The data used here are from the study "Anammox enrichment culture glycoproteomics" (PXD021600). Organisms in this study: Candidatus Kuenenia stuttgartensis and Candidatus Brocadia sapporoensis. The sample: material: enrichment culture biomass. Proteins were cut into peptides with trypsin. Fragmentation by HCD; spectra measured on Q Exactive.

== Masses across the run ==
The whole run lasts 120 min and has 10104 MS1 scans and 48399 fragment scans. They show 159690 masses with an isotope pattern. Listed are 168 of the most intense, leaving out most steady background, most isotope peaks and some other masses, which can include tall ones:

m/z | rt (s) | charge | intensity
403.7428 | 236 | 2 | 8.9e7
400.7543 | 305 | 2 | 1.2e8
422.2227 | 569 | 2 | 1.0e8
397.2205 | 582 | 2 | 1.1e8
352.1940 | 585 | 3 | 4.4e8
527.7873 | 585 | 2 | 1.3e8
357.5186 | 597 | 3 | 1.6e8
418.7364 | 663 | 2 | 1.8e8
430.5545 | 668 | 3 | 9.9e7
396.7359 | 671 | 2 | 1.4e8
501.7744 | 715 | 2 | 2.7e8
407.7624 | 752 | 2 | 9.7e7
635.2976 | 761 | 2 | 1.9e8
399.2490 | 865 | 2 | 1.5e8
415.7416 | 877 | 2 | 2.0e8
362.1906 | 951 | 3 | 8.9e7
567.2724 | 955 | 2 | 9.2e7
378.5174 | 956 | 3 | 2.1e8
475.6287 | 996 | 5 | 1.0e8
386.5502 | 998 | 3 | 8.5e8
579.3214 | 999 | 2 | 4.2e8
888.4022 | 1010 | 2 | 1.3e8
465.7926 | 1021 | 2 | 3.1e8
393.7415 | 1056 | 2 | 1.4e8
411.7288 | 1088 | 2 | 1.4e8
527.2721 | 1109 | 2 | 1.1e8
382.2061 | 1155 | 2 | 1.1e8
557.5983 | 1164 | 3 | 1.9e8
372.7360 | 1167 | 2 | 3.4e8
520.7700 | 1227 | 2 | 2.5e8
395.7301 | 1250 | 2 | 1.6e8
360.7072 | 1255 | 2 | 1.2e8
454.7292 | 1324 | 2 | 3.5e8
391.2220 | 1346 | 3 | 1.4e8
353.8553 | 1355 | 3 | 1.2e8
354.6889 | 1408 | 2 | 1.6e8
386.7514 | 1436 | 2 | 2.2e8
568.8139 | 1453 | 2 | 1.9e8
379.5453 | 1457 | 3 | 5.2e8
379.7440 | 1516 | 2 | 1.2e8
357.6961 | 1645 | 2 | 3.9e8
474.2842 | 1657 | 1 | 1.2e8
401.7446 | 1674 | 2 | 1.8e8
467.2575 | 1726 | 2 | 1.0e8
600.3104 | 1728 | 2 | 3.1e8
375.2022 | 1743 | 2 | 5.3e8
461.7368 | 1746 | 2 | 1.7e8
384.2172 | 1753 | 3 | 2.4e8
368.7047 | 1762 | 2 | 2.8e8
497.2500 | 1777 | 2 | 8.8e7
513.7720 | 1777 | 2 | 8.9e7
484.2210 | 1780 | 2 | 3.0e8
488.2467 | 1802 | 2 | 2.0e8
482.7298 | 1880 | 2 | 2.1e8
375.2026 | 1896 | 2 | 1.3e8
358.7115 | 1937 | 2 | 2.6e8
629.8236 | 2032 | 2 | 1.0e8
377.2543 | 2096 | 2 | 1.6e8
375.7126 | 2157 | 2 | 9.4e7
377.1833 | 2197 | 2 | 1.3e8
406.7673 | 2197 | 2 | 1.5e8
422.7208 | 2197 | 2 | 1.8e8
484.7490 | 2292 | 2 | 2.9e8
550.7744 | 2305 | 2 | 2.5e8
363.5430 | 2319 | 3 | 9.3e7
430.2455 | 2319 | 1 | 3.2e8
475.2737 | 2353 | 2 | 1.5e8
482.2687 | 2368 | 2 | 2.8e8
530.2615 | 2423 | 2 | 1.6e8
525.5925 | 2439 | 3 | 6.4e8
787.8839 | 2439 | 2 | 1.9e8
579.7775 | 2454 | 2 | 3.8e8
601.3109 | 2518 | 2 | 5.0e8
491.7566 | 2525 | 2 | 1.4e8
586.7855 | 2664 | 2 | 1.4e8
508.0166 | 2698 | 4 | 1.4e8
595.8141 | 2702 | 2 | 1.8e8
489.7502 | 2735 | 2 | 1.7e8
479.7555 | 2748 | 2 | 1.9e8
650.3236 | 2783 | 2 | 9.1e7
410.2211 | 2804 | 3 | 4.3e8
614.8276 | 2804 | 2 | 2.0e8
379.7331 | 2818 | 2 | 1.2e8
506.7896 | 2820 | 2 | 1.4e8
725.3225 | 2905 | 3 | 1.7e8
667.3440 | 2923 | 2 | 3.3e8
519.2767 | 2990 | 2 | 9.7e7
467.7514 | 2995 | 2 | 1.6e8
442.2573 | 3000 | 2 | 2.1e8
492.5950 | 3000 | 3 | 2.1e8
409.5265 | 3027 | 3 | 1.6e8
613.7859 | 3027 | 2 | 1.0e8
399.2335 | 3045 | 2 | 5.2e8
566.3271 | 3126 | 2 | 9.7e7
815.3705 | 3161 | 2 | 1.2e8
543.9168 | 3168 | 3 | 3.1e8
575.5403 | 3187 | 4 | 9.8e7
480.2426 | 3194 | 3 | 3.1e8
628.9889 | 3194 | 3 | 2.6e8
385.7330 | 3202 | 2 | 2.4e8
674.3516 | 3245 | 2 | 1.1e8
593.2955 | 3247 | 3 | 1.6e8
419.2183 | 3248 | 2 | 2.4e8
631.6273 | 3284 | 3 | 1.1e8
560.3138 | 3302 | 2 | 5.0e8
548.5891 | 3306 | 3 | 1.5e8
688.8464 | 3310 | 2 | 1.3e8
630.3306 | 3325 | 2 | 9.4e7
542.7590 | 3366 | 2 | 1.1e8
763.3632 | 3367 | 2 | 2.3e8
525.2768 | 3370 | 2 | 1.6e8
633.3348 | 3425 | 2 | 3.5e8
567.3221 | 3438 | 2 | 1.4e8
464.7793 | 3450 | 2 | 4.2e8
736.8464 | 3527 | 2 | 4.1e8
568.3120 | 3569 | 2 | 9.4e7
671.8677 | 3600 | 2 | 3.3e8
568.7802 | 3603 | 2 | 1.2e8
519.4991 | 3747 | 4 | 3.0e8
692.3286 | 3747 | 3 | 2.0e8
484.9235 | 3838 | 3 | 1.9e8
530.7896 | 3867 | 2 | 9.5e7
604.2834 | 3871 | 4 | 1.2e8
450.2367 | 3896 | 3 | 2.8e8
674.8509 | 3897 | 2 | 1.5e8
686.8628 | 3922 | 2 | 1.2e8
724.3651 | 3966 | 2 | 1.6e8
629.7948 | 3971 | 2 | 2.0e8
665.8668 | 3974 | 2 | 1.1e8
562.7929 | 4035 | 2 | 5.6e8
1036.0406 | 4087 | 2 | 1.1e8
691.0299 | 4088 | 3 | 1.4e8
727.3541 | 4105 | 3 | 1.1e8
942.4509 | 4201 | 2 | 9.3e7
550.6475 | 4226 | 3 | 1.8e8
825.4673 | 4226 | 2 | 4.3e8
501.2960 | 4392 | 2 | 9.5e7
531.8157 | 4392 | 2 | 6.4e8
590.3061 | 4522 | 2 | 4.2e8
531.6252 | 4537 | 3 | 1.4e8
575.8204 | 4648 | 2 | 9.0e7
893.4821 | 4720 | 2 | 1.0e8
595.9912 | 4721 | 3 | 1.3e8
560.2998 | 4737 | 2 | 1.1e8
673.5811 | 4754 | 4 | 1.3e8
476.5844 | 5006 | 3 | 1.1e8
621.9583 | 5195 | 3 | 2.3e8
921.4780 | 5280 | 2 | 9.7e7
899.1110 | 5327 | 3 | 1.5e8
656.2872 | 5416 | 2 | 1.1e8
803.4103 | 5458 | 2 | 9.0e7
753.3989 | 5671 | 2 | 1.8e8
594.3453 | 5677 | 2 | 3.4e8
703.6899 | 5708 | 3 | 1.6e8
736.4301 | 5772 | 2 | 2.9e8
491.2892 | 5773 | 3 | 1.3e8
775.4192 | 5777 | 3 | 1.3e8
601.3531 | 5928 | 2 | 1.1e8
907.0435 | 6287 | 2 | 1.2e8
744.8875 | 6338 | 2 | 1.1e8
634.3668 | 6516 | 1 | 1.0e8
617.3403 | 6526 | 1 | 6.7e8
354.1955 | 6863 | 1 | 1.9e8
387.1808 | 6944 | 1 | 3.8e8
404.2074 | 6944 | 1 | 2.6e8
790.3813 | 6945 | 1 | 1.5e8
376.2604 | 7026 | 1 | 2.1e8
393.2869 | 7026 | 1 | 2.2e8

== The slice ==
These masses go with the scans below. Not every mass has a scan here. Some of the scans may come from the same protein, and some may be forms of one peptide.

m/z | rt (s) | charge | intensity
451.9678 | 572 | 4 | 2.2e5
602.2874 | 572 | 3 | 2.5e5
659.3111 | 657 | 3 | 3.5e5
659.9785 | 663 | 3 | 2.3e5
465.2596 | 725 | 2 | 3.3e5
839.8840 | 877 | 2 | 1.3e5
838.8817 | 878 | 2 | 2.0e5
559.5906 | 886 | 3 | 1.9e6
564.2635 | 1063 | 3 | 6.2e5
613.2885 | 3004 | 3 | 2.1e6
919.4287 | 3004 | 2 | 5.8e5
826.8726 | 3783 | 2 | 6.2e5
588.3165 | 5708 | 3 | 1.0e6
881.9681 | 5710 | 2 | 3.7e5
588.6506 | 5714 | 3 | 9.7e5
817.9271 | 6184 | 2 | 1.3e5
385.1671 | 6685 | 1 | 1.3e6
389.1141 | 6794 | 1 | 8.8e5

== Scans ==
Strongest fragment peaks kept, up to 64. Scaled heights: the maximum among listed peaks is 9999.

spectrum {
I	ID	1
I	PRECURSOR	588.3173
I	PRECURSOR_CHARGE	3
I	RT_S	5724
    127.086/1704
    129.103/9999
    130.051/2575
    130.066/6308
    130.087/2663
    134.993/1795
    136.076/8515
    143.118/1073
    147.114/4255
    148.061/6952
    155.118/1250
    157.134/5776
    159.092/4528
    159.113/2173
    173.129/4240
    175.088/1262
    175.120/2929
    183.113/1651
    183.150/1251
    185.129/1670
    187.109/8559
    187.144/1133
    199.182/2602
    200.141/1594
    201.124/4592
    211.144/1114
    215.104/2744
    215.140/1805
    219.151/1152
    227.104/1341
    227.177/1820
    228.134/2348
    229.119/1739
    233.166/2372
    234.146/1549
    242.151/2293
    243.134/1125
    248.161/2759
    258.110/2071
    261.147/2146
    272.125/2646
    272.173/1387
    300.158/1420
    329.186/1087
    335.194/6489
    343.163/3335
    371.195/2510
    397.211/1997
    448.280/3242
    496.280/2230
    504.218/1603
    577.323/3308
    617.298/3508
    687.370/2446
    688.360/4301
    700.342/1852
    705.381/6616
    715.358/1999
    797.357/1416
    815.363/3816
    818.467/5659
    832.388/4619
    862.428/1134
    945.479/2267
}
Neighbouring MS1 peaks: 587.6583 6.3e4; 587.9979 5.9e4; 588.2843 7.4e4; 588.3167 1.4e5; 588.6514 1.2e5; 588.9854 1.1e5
Fragment matches: 147.114 y1; 248.161 y2; 335.194 y3; 448.280 y4; 577.323 y5; 705.381 y6; 818.467 y7; 504.218 b4; 617.298 b5; 832.388 b7; 945.479 b8; 129.103 y1-H2O; 130.087 y1-NH3; 159.092 y3-H2O 2+; 687.370 y6-H2O; 688.360 y6-NH3; 700.342 b6-H2O; 815.363 b7-NH3; 329.186 internal LTN; 371.195 internal LQE
Candidates, best first:
* KMDELTNILQEISTK (prob. 99%)
Source protein: Chaperone protein DnaK (hsp70, Q1Q6N6, Kuenenia stuttgartiensis)

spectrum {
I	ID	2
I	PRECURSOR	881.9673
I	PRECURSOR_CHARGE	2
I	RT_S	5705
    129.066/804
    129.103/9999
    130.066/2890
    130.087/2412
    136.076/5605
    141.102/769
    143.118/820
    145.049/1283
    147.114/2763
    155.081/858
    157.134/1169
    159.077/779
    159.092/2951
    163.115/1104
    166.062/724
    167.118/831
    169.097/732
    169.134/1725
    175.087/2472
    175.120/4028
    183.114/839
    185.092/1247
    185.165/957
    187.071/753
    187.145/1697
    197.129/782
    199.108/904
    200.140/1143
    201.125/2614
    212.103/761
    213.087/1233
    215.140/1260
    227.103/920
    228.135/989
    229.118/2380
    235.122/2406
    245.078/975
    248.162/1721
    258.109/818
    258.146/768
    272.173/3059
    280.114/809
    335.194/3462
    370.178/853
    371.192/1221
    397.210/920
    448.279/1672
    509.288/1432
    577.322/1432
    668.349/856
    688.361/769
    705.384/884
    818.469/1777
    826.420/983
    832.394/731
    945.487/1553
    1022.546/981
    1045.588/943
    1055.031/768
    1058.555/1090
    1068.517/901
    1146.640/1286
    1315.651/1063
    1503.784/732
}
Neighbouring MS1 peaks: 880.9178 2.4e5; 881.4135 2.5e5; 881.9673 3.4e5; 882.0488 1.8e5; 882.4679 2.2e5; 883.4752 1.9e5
Same neutral mass as scan 1, at another charge and at about the same time. Recurring here: scan 1's b8, y1, y2, y3, y4, y5, y6 and y7.
Fragment matches: 147.114 y1; 248.162 y2; 335.194 y3; 448.279 y4; 577.322 y5; 705.384 y6; 818.469 y7; 1045.588 y9; 1146.640 y10; 1503.784 y13; 832.394 b7; 945.487 b8; 1058.555 b9; 1315.651 b11; 129.103 y1-H2O; 130.087 y1-NH3; 688.361 y6-NH3; 371.192 internal LQE
Candidates, best first:
* KMDELTNILQEISTK (prob. 99%)
Source protein: Chaperone protein DnaK (hsp70, Q1Q6N6, Kuenenia stuttgartiensis)

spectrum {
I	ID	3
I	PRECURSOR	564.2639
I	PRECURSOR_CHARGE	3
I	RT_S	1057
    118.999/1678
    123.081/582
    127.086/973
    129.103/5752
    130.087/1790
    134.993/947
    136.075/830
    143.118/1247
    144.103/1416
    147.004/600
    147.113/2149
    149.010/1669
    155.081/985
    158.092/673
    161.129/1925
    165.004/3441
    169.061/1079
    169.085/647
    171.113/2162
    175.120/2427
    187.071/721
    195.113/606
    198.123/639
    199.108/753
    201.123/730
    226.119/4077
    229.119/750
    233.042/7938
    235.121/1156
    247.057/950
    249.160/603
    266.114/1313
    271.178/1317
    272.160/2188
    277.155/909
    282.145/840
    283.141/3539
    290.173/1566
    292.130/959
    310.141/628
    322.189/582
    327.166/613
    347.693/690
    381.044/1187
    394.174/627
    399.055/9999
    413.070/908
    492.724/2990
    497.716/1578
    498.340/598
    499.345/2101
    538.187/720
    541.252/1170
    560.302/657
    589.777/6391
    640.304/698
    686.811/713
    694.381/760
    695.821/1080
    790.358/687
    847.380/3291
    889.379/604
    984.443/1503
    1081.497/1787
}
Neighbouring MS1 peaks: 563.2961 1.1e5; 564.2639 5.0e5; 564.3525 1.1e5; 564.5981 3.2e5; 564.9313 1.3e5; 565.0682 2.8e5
Fragment matches: 147.113 y1; 290.173 y2; 790.358 y7; 847.380 y8; 984.443 y9; 492.724 y9 2+; 1081.497 y10; 541.252 y10 2+; 589.777 y11 2+; 640.304 y12 2+; 187.071 b2; 129.103 y1-H2O; 130.087 y1-NH3; 272.160 y2-H2O; 695.821 y13-NH3 2+; 169.061 b2-H2O; 266.114 b3-H2O; 394.174 b4-H2O; 283.141 internal GPQ; 327.166 internal PQT
Candidates, best first:
* EGPQTPPHGGGEQEE[Methyl]K (prob. 85%)
Source protein: Chaperone protein DnaK (hsp70, Q1Q6N6, Kuenenia stuttgartiensis)

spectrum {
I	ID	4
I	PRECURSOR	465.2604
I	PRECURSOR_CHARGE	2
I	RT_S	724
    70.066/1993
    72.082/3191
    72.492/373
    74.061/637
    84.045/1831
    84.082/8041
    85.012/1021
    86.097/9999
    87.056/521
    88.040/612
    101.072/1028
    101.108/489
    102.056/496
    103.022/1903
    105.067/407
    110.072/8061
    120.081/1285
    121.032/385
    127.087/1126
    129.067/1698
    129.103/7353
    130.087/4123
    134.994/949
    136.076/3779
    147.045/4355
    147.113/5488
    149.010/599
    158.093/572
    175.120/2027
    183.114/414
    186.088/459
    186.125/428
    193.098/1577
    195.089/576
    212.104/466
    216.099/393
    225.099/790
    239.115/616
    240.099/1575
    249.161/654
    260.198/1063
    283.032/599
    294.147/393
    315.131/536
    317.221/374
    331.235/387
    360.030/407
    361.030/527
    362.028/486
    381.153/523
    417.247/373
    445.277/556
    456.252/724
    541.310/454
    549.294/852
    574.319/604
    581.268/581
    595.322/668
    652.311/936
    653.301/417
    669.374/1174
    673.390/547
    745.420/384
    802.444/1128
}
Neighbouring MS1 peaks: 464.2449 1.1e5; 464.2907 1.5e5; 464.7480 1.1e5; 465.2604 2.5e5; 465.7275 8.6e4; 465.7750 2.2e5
Fragment matches: 147.113 y1; 260.198 y2; 331.235 y3; 445.277 y4; 574.319 y5; 673.390 y6; 129.103 y1-H2O; 130.087 y1-NH3; 239.115 b2-H2O; 240.099 b2-NH3; 581.268 b5-H2O; 652.311 b6-H2O; 101.072 a1; 456.252 p-H2O 2+; 315.131 internal ENA; 72.082 immonium V; 84.045 immonium E-H2O; 84.082 immonium K-NH3; 86.097 immonium L/I; 87.056 immonium N; 101.108 immonium K; 102.056 immonium E
Candidates, best first:
* QQVENAIK (prob. 99%)
Source protein: Chaperone protein DnaK (hsp70, Q1Q6N6, Kuenenia stuttgartiensis)

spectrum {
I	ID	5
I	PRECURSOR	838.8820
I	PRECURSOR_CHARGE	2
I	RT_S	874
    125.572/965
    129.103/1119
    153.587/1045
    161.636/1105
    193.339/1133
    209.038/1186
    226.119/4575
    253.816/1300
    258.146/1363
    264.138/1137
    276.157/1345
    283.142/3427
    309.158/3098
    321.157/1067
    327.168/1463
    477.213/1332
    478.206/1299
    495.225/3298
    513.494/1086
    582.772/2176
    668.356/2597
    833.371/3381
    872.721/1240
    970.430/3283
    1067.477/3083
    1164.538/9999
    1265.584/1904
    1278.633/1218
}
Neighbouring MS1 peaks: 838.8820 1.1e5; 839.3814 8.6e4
Relative to scan 3, this peptide measures about 14.02 Da lighter. Moved by the same mass, divided by the ion's charge: scan 3's y2 to 276.157, y8 to 833.371, y9 to 970.430, y10 to 1067.477, y11 2+ to 582.772.
Fragment matches: 276.157 y2; 833.371 y8; 970.430 y9; 1067.477 y10; 1164.538 y11; 582.772 y11 2+; 1265.584 y12; 129.103 y1-H2O; 258.146 y2-H2O; 495.225 b5-H2O; 226.119 internal PQ; 283.142 internal GPQ; 309.158 internal PQT-H2O; 327.168 internal PQT
Candidates, best first:
* EGPQTPPHGGGEQEEK (prob. 90%)
Source protein: Chaperone protein DnaK (hsp70, Q1Q6N6, Kuenenia stuttgartiensis)

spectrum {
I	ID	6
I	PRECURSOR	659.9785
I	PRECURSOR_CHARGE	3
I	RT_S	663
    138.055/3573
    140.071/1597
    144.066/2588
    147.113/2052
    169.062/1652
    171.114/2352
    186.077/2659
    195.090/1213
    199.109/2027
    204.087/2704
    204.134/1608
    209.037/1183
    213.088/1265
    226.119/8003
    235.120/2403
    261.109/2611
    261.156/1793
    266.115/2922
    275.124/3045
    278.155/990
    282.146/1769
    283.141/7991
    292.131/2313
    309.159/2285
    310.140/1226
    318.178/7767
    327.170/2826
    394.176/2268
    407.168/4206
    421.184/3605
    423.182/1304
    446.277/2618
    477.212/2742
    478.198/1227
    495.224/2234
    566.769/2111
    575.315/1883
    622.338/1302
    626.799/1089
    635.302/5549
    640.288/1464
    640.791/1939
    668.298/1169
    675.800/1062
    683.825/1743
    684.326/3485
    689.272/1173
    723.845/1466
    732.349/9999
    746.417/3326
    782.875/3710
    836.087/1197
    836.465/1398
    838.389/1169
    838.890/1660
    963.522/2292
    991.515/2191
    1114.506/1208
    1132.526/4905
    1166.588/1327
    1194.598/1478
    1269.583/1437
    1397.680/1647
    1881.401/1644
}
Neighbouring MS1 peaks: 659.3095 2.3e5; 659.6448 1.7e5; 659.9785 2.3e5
Fragment matches: 147.113 y1; 204.134 y2; 261.156 y3; 318.178 y4; 446.277 y5; 575.315 y6; 1132.526 y12; 566.769 y12 2+; 1269.583 y13; 635.302 y13 2+; 683.825 y14 2+; 732.349 y15 2+; 782.875 y16 2+; 1114.506 y12-H2O; 723.845 y15-NH3 2+; 838.389 y17-NH3 2+; 169.062 b2-H2O; 266.115 b3-H2O; 394.176 b4-H2O; 495.224 b5-H2O; 283.141 internal GPQ; 309.159 internal PQT-H2O; 327.170 internal PQT; 684.326 y14 2+ M+1; 838.890 y17-NH3 2+ M+1
Candidates, best first:
* EGPQTPPHGGGEQEEKGGGK isolated at M+2 (prob. 99%)
Source protein: Chaperone protein DnaK (hsp70, Q1Q6N6, Kuenenia stuttgartiensis)

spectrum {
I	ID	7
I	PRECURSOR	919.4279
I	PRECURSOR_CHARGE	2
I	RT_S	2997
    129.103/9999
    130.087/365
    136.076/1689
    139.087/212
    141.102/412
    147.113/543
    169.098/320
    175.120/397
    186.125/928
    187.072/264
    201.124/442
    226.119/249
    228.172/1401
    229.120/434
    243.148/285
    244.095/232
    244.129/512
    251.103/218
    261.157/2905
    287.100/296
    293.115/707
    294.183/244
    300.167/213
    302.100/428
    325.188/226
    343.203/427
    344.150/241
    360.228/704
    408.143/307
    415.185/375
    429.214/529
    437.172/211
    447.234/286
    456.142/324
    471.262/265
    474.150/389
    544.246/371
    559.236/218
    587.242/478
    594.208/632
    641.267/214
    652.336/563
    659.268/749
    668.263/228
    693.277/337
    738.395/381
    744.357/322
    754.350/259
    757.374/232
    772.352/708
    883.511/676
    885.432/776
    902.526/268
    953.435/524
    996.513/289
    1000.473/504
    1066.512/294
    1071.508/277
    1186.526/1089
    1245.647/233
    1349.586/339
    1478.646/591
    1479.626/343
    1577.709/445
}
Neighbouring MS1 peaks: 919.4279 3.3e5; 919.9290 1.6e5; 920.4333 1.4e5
Fragment matches: 261.157 y2; 360.228 y3; 652.336 y5; 953.435 y8; 1066.512 y9; 186.125 b2; 243.148 b3; 300.167 b4; 429.214 b5; 544.246 b6; 659.268 b7; 772.352 b8; 885.432 b9; 1000.473 b10; 1071.508 b11; 1186.526 b12; 1349.586 b13; 1478.646 b14; 1577.709 b15; 244.129 y2-NH3; 343.203 y3-NH3; 471.262 y4-H2O; 169.098 b2-NH3; 226.119 b3-NH3; 641.267 b7-H2O; 754.350 b8-H2O; 744.357 a8; 187.072 internal GE; 201.124 internal DI-CO; 228.172 internal VK; 229.120 internal DI; 244.095 internal GGE; 293.115 internal YE; 302.100 internal GED; 344.150 internal DDI; 408.143 internal DYE; 415.185 internal IDAD; 136.076 immonium Y
Candidates, best first:
* GKGGEDDIIDADYEVKN (prob. 99%)
Source protein: Chaperone protein DnaK (hsp70, Q1Q6N6, Kuenenia stuttgartiensis)

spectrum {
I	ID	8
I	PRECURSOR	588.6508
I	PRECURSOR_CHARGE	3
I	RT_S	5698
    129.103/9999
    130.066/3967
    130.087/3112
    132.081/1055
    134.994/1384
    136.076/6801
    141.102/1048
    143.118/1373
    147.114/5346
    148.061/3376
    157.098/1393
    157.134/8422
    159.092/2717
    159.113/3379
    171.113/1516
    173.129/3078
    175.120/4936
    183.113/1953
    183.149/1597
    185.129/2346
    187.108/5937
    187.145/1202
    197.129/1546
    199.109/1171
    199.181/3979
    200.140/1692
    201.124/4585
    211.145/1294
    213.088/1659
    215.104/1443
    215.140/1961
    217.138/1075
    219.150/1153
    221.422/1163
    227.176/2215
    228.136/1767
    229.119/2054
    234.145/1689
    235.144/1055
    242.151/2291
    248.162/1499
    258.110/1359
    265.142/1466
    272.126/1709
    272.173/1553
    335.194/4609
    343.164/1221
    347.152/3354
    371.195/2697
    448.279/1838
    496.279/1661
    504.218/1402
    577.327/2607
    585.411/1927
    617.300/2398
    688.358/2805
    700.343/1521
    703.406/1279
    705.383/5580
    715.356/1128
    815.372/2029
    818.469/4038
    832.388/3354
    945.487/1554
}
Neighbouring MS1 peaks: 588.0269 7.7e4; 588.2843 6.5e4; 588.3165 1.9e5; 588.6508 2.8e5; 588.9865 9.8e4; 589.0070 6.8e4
Fragment matches: 147.114 y1; 248.162 y2; 335.194 y3; 448.279 y4; 577.327 y5; 705.383 y6; 818.469 y7; 504.218 b4; 617.300 b5; 832.388 b7; 945.487 b8; 129.103 y1-H2O; 130.087 y1-NH3; 159.092 y3-H2O 2+; 688.358 y6-NH3; 700.343 b6-H2O; 815.372 b7-NH3; 371.195 internal LQE
Candidates, best first:
* KMDELTNILQEISTK isolated at M+1 (prob. 99%)
Source protein: Chaperone protein DnaK (hsp70, Q1Q6N6, Kuenenia stuttgartiensis)

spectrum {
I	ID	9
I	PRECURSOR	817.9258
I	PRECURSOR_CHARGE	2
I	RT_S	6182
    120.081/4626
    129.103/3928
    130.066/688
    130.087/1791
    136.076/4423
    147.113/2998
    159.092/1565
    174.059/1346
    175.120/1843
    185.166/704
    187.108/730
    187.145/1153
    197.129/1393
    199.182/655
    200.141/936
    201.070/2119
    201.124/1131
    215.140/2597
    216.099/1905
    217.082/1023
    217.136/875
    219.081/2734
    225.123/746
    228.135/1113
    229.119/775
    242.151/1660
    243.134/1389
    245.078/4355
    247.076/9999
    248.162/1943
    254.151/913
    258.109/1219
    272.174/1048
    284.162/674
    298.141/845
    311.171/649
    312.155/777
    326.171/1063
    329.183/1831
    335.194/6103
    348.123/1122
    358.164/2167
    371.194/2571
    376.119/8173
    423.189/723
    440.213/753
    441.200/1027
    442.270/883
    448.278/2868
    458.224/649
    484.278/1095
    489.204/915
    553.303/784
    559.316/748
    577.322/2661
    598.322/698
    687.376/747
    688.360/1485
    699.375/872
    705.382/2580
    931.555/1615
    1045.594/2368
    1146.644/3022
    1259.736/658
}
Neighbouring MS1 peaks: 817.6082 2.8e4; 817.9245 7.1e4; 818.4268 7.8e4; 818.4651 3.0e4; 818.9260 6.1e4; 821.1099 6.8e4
Relative to scan 2, the neutral mass is about 128.08 Da lighter. The peaks in common include scan 2's y1, y2, y3, y4, y5, y6, y9 and y10.
Fragment matches: 147.113 y1; 248.162 y2; 335.194 y3; 448.278 y4; 577.322 y5; 705.382 y6; 931.555 y8; 1045.594 y9; 1146.644 y10; 1259.736 y11; 247.076 b2; 376.119 b3; 489.204 b4; 129.103 y1-H2O; 130.087 y1-NH3; 559.316 y5-H2O; 687.376 y6-H2O; 688.360 y6-NH3; 219.081 a2; 348.123 a3; 187.145 internal LT-CO; 197.129 internal LT-H2O; 200.141 internal NI-CO; 201.124 internal IS; 215.140 internal LT; 216.099 internal TN; 217.082 internal DE-CO; 225.123 internal EL-H2O; 228.135 internal NI; 242.151 internal LQ; 243.134 internal EL; 245.078 internal DE; 258.109 internal QE; 311.171 internal LTN-H2O; 329.183 internal LTN; 358.164 internal DEL; 371.194 internal LQE; 442.270 internal LTNI; 458.224 internal ELTN; 484.278 internal ILQE
Candidates, best first:
* MDELTNILQEISTK (prob. 99%)
Source protein: Chaperone protein DnaK (hsp70, Q1Q6N6, Kuenenia stuttgartiensis)

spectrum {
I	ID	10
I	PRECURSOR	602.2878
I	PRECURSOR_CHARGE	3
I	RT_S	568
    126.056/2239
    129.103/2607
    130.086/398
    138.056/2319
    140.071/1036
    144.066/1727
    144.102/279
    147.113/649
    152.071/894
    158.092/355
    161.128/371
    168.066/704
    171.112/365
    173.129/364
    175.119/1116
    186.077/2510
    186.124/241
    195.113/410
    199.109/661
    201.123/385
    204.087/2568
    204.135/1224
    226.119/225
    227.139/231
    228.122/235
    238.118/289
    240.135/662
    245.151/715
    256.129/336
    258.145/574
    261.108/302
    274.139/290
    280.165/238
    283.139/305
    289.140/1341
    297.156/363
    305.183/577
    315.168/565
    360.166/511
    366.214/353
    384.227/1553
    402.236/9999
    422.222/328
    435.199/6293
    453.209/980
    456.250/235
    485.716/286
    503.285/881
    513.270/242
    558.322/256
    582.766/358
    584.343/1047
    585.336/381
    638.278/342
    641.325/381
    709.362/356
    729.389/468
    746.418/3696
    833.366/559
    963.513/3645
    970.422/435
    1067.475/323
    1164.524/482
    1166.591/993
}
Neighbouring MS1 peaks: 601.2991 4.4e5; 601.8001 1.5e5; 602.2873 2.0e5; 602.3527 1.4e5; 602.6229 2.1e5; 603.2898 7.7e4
Compared with scan 5, this peptide measures about 128.09 Da heavier. Recurring here: scan 5's y8, y9, y10, y11 and y11 2+.
Fragment matches: 147.113 y1; 360.166 y6 2+; 833.366 y8; 970.422 y9; 485.716 y9 2+; 1067.475 y10; 1164.524 y11; 582.766 y11 2+; 258.145 b2; 315.168 b3; 641.325 b6; 129.103 y1-H2O; 130.086 y1-NH3; 240.135 b2-H2O; 297.156 b3-H2O
Candidates, best first:
* KEGPQTPPHGGGEQEEK (prob. 90%)
Source protein: Chaperone protein DnaK (hsp70, Q1Q6N6, Kuenenia stuttgartiensis)

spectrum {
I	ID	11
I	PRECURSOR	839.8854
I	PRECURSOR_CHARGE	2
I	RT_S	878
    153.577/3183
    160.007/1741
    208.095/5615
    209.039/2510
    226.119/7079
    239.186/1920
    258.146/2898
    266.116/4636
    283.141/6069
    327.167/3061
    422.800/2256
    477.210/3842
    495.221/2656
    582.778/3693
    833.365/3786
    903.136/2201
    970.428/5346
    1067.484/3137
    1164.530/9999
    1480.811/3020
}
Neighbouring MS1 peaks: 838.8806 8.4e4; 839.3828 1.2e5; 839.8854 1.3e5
Fragment matches: 833.365 y8; 970.428 y9; 1067.484 y10; 1164.530 y11; 582.778 y11 2+; 258.146 y2-H2O; 477.210 y9-NH3 2+; 266.116 b3-H2O; 495.221 b5-H2O; 226.119 internal PQ; 283.141 internal GPQ; 327.167 internal PQT
Candidates, best first:
* EGPQTPPHGGGEQEEK isolated at M+2 (prob. 90%)
Source protein: Chaperone protein DnaK (hsp70, Q1Q6N6, Kuenenia stuttgartiensis)

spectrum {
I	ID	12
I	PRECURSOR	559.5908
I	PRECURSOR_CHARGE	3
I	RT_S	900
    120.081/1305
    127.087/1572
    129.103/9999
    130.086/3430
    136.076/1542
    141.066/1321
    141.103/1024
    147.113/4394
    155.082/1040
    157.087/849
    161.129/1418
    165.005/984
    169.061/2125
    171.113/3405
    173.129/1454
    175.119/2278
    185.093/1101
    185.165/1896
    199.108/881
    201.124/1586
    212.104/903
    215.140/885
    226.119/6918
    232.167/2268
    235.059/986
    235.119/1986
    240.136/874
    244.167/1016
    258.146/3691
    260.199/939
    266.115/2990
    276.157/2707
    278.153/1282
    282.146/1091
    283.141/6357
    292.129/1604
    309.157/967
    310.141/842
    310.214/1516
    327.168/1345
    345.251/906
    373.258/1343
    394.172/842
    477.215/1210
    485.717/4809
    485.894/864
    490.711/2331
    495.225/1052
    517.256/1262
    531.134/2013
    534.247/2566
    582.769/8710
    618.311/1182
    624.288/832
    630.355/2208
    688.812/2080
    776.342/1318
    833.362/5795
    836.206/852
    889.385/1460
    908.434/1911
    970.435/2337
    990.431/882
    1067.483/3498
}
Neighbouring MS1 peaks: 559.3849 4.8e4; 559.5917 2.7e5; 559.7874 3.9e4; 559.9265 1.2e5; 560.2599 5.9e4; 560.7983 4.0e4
The same neutral mass as scan 5, at another charge and at about the same time. Recurring here: that scan's y2, y8, y9, y10 and y11 2+.
Fragment matches: 147.113 y1; 276.157 y2; 776.342 y7; 833.362 y8; 970.435 y9; 485.717 y9 2+; 1067.483 y10; 534.247 y10 2+; 582.769 y11 2+; 129.103 y1-H2O; 130.086 y1-NH3; 258.146 y2-H2O; 624.288 y12-H2O 2+; 688.812 y13-NH3 2+; 169.061 b2-H2O; 266.115 b3-H2O; 394.172 b4-H2O; 495.225 b5-H2O; 283.141 internal GPQ; 309.157 internal PQT-H2O; 327.168 internal PQT
Candidates, best first:
* EGPQTPPHGGGEQEEK (prob. 90%)
Source protein: Chaperone protein DnaK (hsp70, Q1Q6N6, Kuenenia stuttgartiensis)

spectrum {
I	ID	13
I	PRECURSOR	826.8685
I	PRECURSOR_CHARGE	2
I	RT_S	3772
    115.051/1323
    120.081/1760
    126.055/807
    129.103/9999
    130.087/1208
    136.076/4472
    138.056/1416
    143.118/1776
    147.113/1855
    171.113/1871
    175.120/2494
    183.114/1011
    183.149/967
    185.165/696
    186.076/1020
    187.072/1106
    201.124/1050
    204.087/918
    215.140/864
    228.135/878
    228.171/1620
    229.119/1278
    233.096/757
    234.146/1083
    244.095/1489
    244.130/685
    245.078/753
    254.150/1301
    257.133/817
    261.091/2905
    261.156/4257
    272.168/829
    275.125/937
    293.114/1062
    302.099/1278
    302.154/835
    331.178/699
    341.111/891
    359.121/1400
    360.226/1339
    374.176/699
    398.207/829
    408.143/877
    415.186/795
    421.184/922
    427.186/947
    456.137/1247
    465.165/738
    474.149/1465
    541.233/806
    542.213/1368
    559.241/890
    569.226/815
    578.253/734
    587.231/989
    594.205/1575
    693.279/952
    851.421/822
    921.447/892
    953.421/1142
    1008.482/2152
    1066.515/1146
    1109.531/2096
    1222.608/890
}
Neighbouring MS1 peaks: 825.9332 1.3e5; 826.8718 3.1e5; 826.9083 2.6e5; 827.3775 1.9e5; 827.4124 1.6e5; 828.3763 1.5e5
Compared with scan 7, this peptide measures about 185.12 Da lighter. Shared peaks include that scan's y2, y3, y8 and y9. Shifted by that mass: that scan's b4 to 115.051 (b2 here), b5 to 244.095 (b3 here), b6 to 359.121 (b4 here), b7 to 474.149 (b5 here), b8 to 587.231 (b6 here).
Fragment matches: 261.156 y2; 360.226 y3; 953.421 y8; 1066.515 y9; 115.051 b2; 244.095 b3; 359.121 b4; 474.149 b5; 587.231 b6; 244.130 y2-NH3; 341.111 b4-H2O; 456.137 b5-H2O; 569.226 b6-H2O; 559.241 a6; 302.099 internal GED; 408.143 internal DYE; 415.186 internal IDAD; 465.165 internal DADY; 136.076 immonium Y
Candidates, best first:
* GGEDDIIDADYEVKN (prob. 99%)
Source protein: Chaperone protein DnaK (hsp70, Q1Q6N6, Kuenenia stuttgartiensis)

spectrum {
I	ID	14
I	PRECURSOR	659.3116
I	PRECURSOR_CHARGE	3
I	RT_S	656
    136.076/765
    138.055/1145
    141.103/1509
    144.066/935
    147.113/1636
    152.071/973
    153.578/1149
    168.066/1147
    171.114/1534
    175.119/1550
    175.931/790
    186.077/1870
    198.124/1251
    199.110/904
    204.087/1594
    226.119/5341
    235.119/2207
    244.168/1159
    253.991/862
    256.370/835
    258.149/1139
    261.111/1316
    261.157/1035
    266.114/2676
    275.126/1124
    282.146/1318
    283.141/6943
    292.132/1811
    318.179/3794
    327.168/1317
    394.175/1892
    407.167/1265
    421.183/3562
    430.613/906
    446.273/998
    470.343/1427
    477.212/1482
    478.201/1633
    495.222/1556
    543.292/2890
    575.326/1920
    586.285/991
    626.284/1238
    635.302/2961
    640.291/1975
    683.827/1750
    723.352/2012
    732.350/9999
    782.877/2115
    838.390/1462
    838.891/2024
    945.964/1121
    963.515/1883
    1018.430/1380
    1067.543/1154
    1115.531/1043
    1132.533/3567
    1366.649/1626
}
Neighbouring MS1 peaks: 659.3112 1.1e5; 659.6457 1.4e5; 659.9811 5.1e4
Against scan 12, the neutral mass is about 299.16 Da heavier. The peaks in common include scan 12's y1. Moved by the same mass, divided by the ion's charge: that scan's y2 to 575.326 (y6 here), y8 to 1132.533 (y12 here), y9 2+ to 635.302 (y13 2+ here), y10 to 1366.649 (y14 here), y10 2+ to 683.827 (y14 2+ here).
Fragment matches: 147.113 y1; 261.157 y3; 318.179 y4; 446.273 y5; 575.326 y6; 1132.533 y12; 635.302 y13 2+; 1366.649 y14; 683.827 y14 2+; 732.350 y15 2+; 782.877 y16 2+; 626.284 y13-H2O 2+; 723.352 y15-H2O 2+; 838.390 y17-NH3 2+; 266.114 b3-H2O; 394.175 b4-H2O; 495.222 b5-H2O; 283.141 internal GPQ; 327.168 internal PQT; 838.891 y17-NH3 2+ M+1
Candidates, best first:
* EGPQTPPHGGGEQEEKGGGK (prob. 99%)
Source protein: Chaperone protein DnaK (hsp70, Q1Q6N6, Kuenenia stuttgartiensis)

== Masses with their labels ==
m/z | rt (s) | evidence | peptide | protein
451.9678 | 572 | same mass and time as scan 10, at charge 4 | KEGPQTPPHGGGEQEEK | hsp70
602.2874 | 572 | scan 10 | KEGPQTPPHGGGEQEEK | hsp70
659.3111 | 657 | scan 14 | EGPQTPPHGGGEQEEKGGGK | hsp70
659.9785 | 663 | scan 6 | EGPQTPPHGGGEQEEKGGGK isolated at M+2 | hsp70
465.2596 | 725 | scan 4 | QQVENAIK | hsp70
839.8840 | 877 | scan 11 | EGPQTPPHGGGEQEEK isolated at M+2 | hsp70
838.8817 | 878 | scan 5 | EGPQTPPHGGGEQEEK | hsp70
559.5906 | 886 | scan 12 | EGPQTPPHGGGEQEEK | hsp70
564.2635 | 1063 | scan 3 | EGPQTPPHGGGEQEE[Methyl]K | hsp70
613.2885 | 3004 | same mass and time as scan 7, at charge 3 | GKGGEDDIIDADYEVKN | hsp70
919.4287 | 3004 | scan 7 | GKGGEDDIIDADYEVKN | hsp70
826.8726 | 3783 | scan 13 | GGEDDIIDADYEVKN | hsp70
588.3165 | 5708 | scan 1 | KMDELTNILQEISTK | hsp70
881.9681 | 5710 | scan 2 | KMDELTNILQEISTK | hsp70
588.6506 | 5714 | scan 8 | KMDELTNILQEISTK isolated at M+1 | hsp70
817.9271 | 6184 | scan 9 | MDELTNILQEISTK | hsp70
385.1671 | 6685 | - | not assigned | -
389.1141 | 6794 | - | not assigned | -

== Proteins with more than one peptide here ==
- Scans 1, 2, 3, 4, 5, 6, 7, 8, 9, 10, 11, 12, 13 and 14: 8 peptides of Chaperone protein DnaK (hsp70, Q1Q6N6, Kuenenia stuttgartiensis). These scans cover residues 539-546, 563-577 and 585-622 of its 622 residues.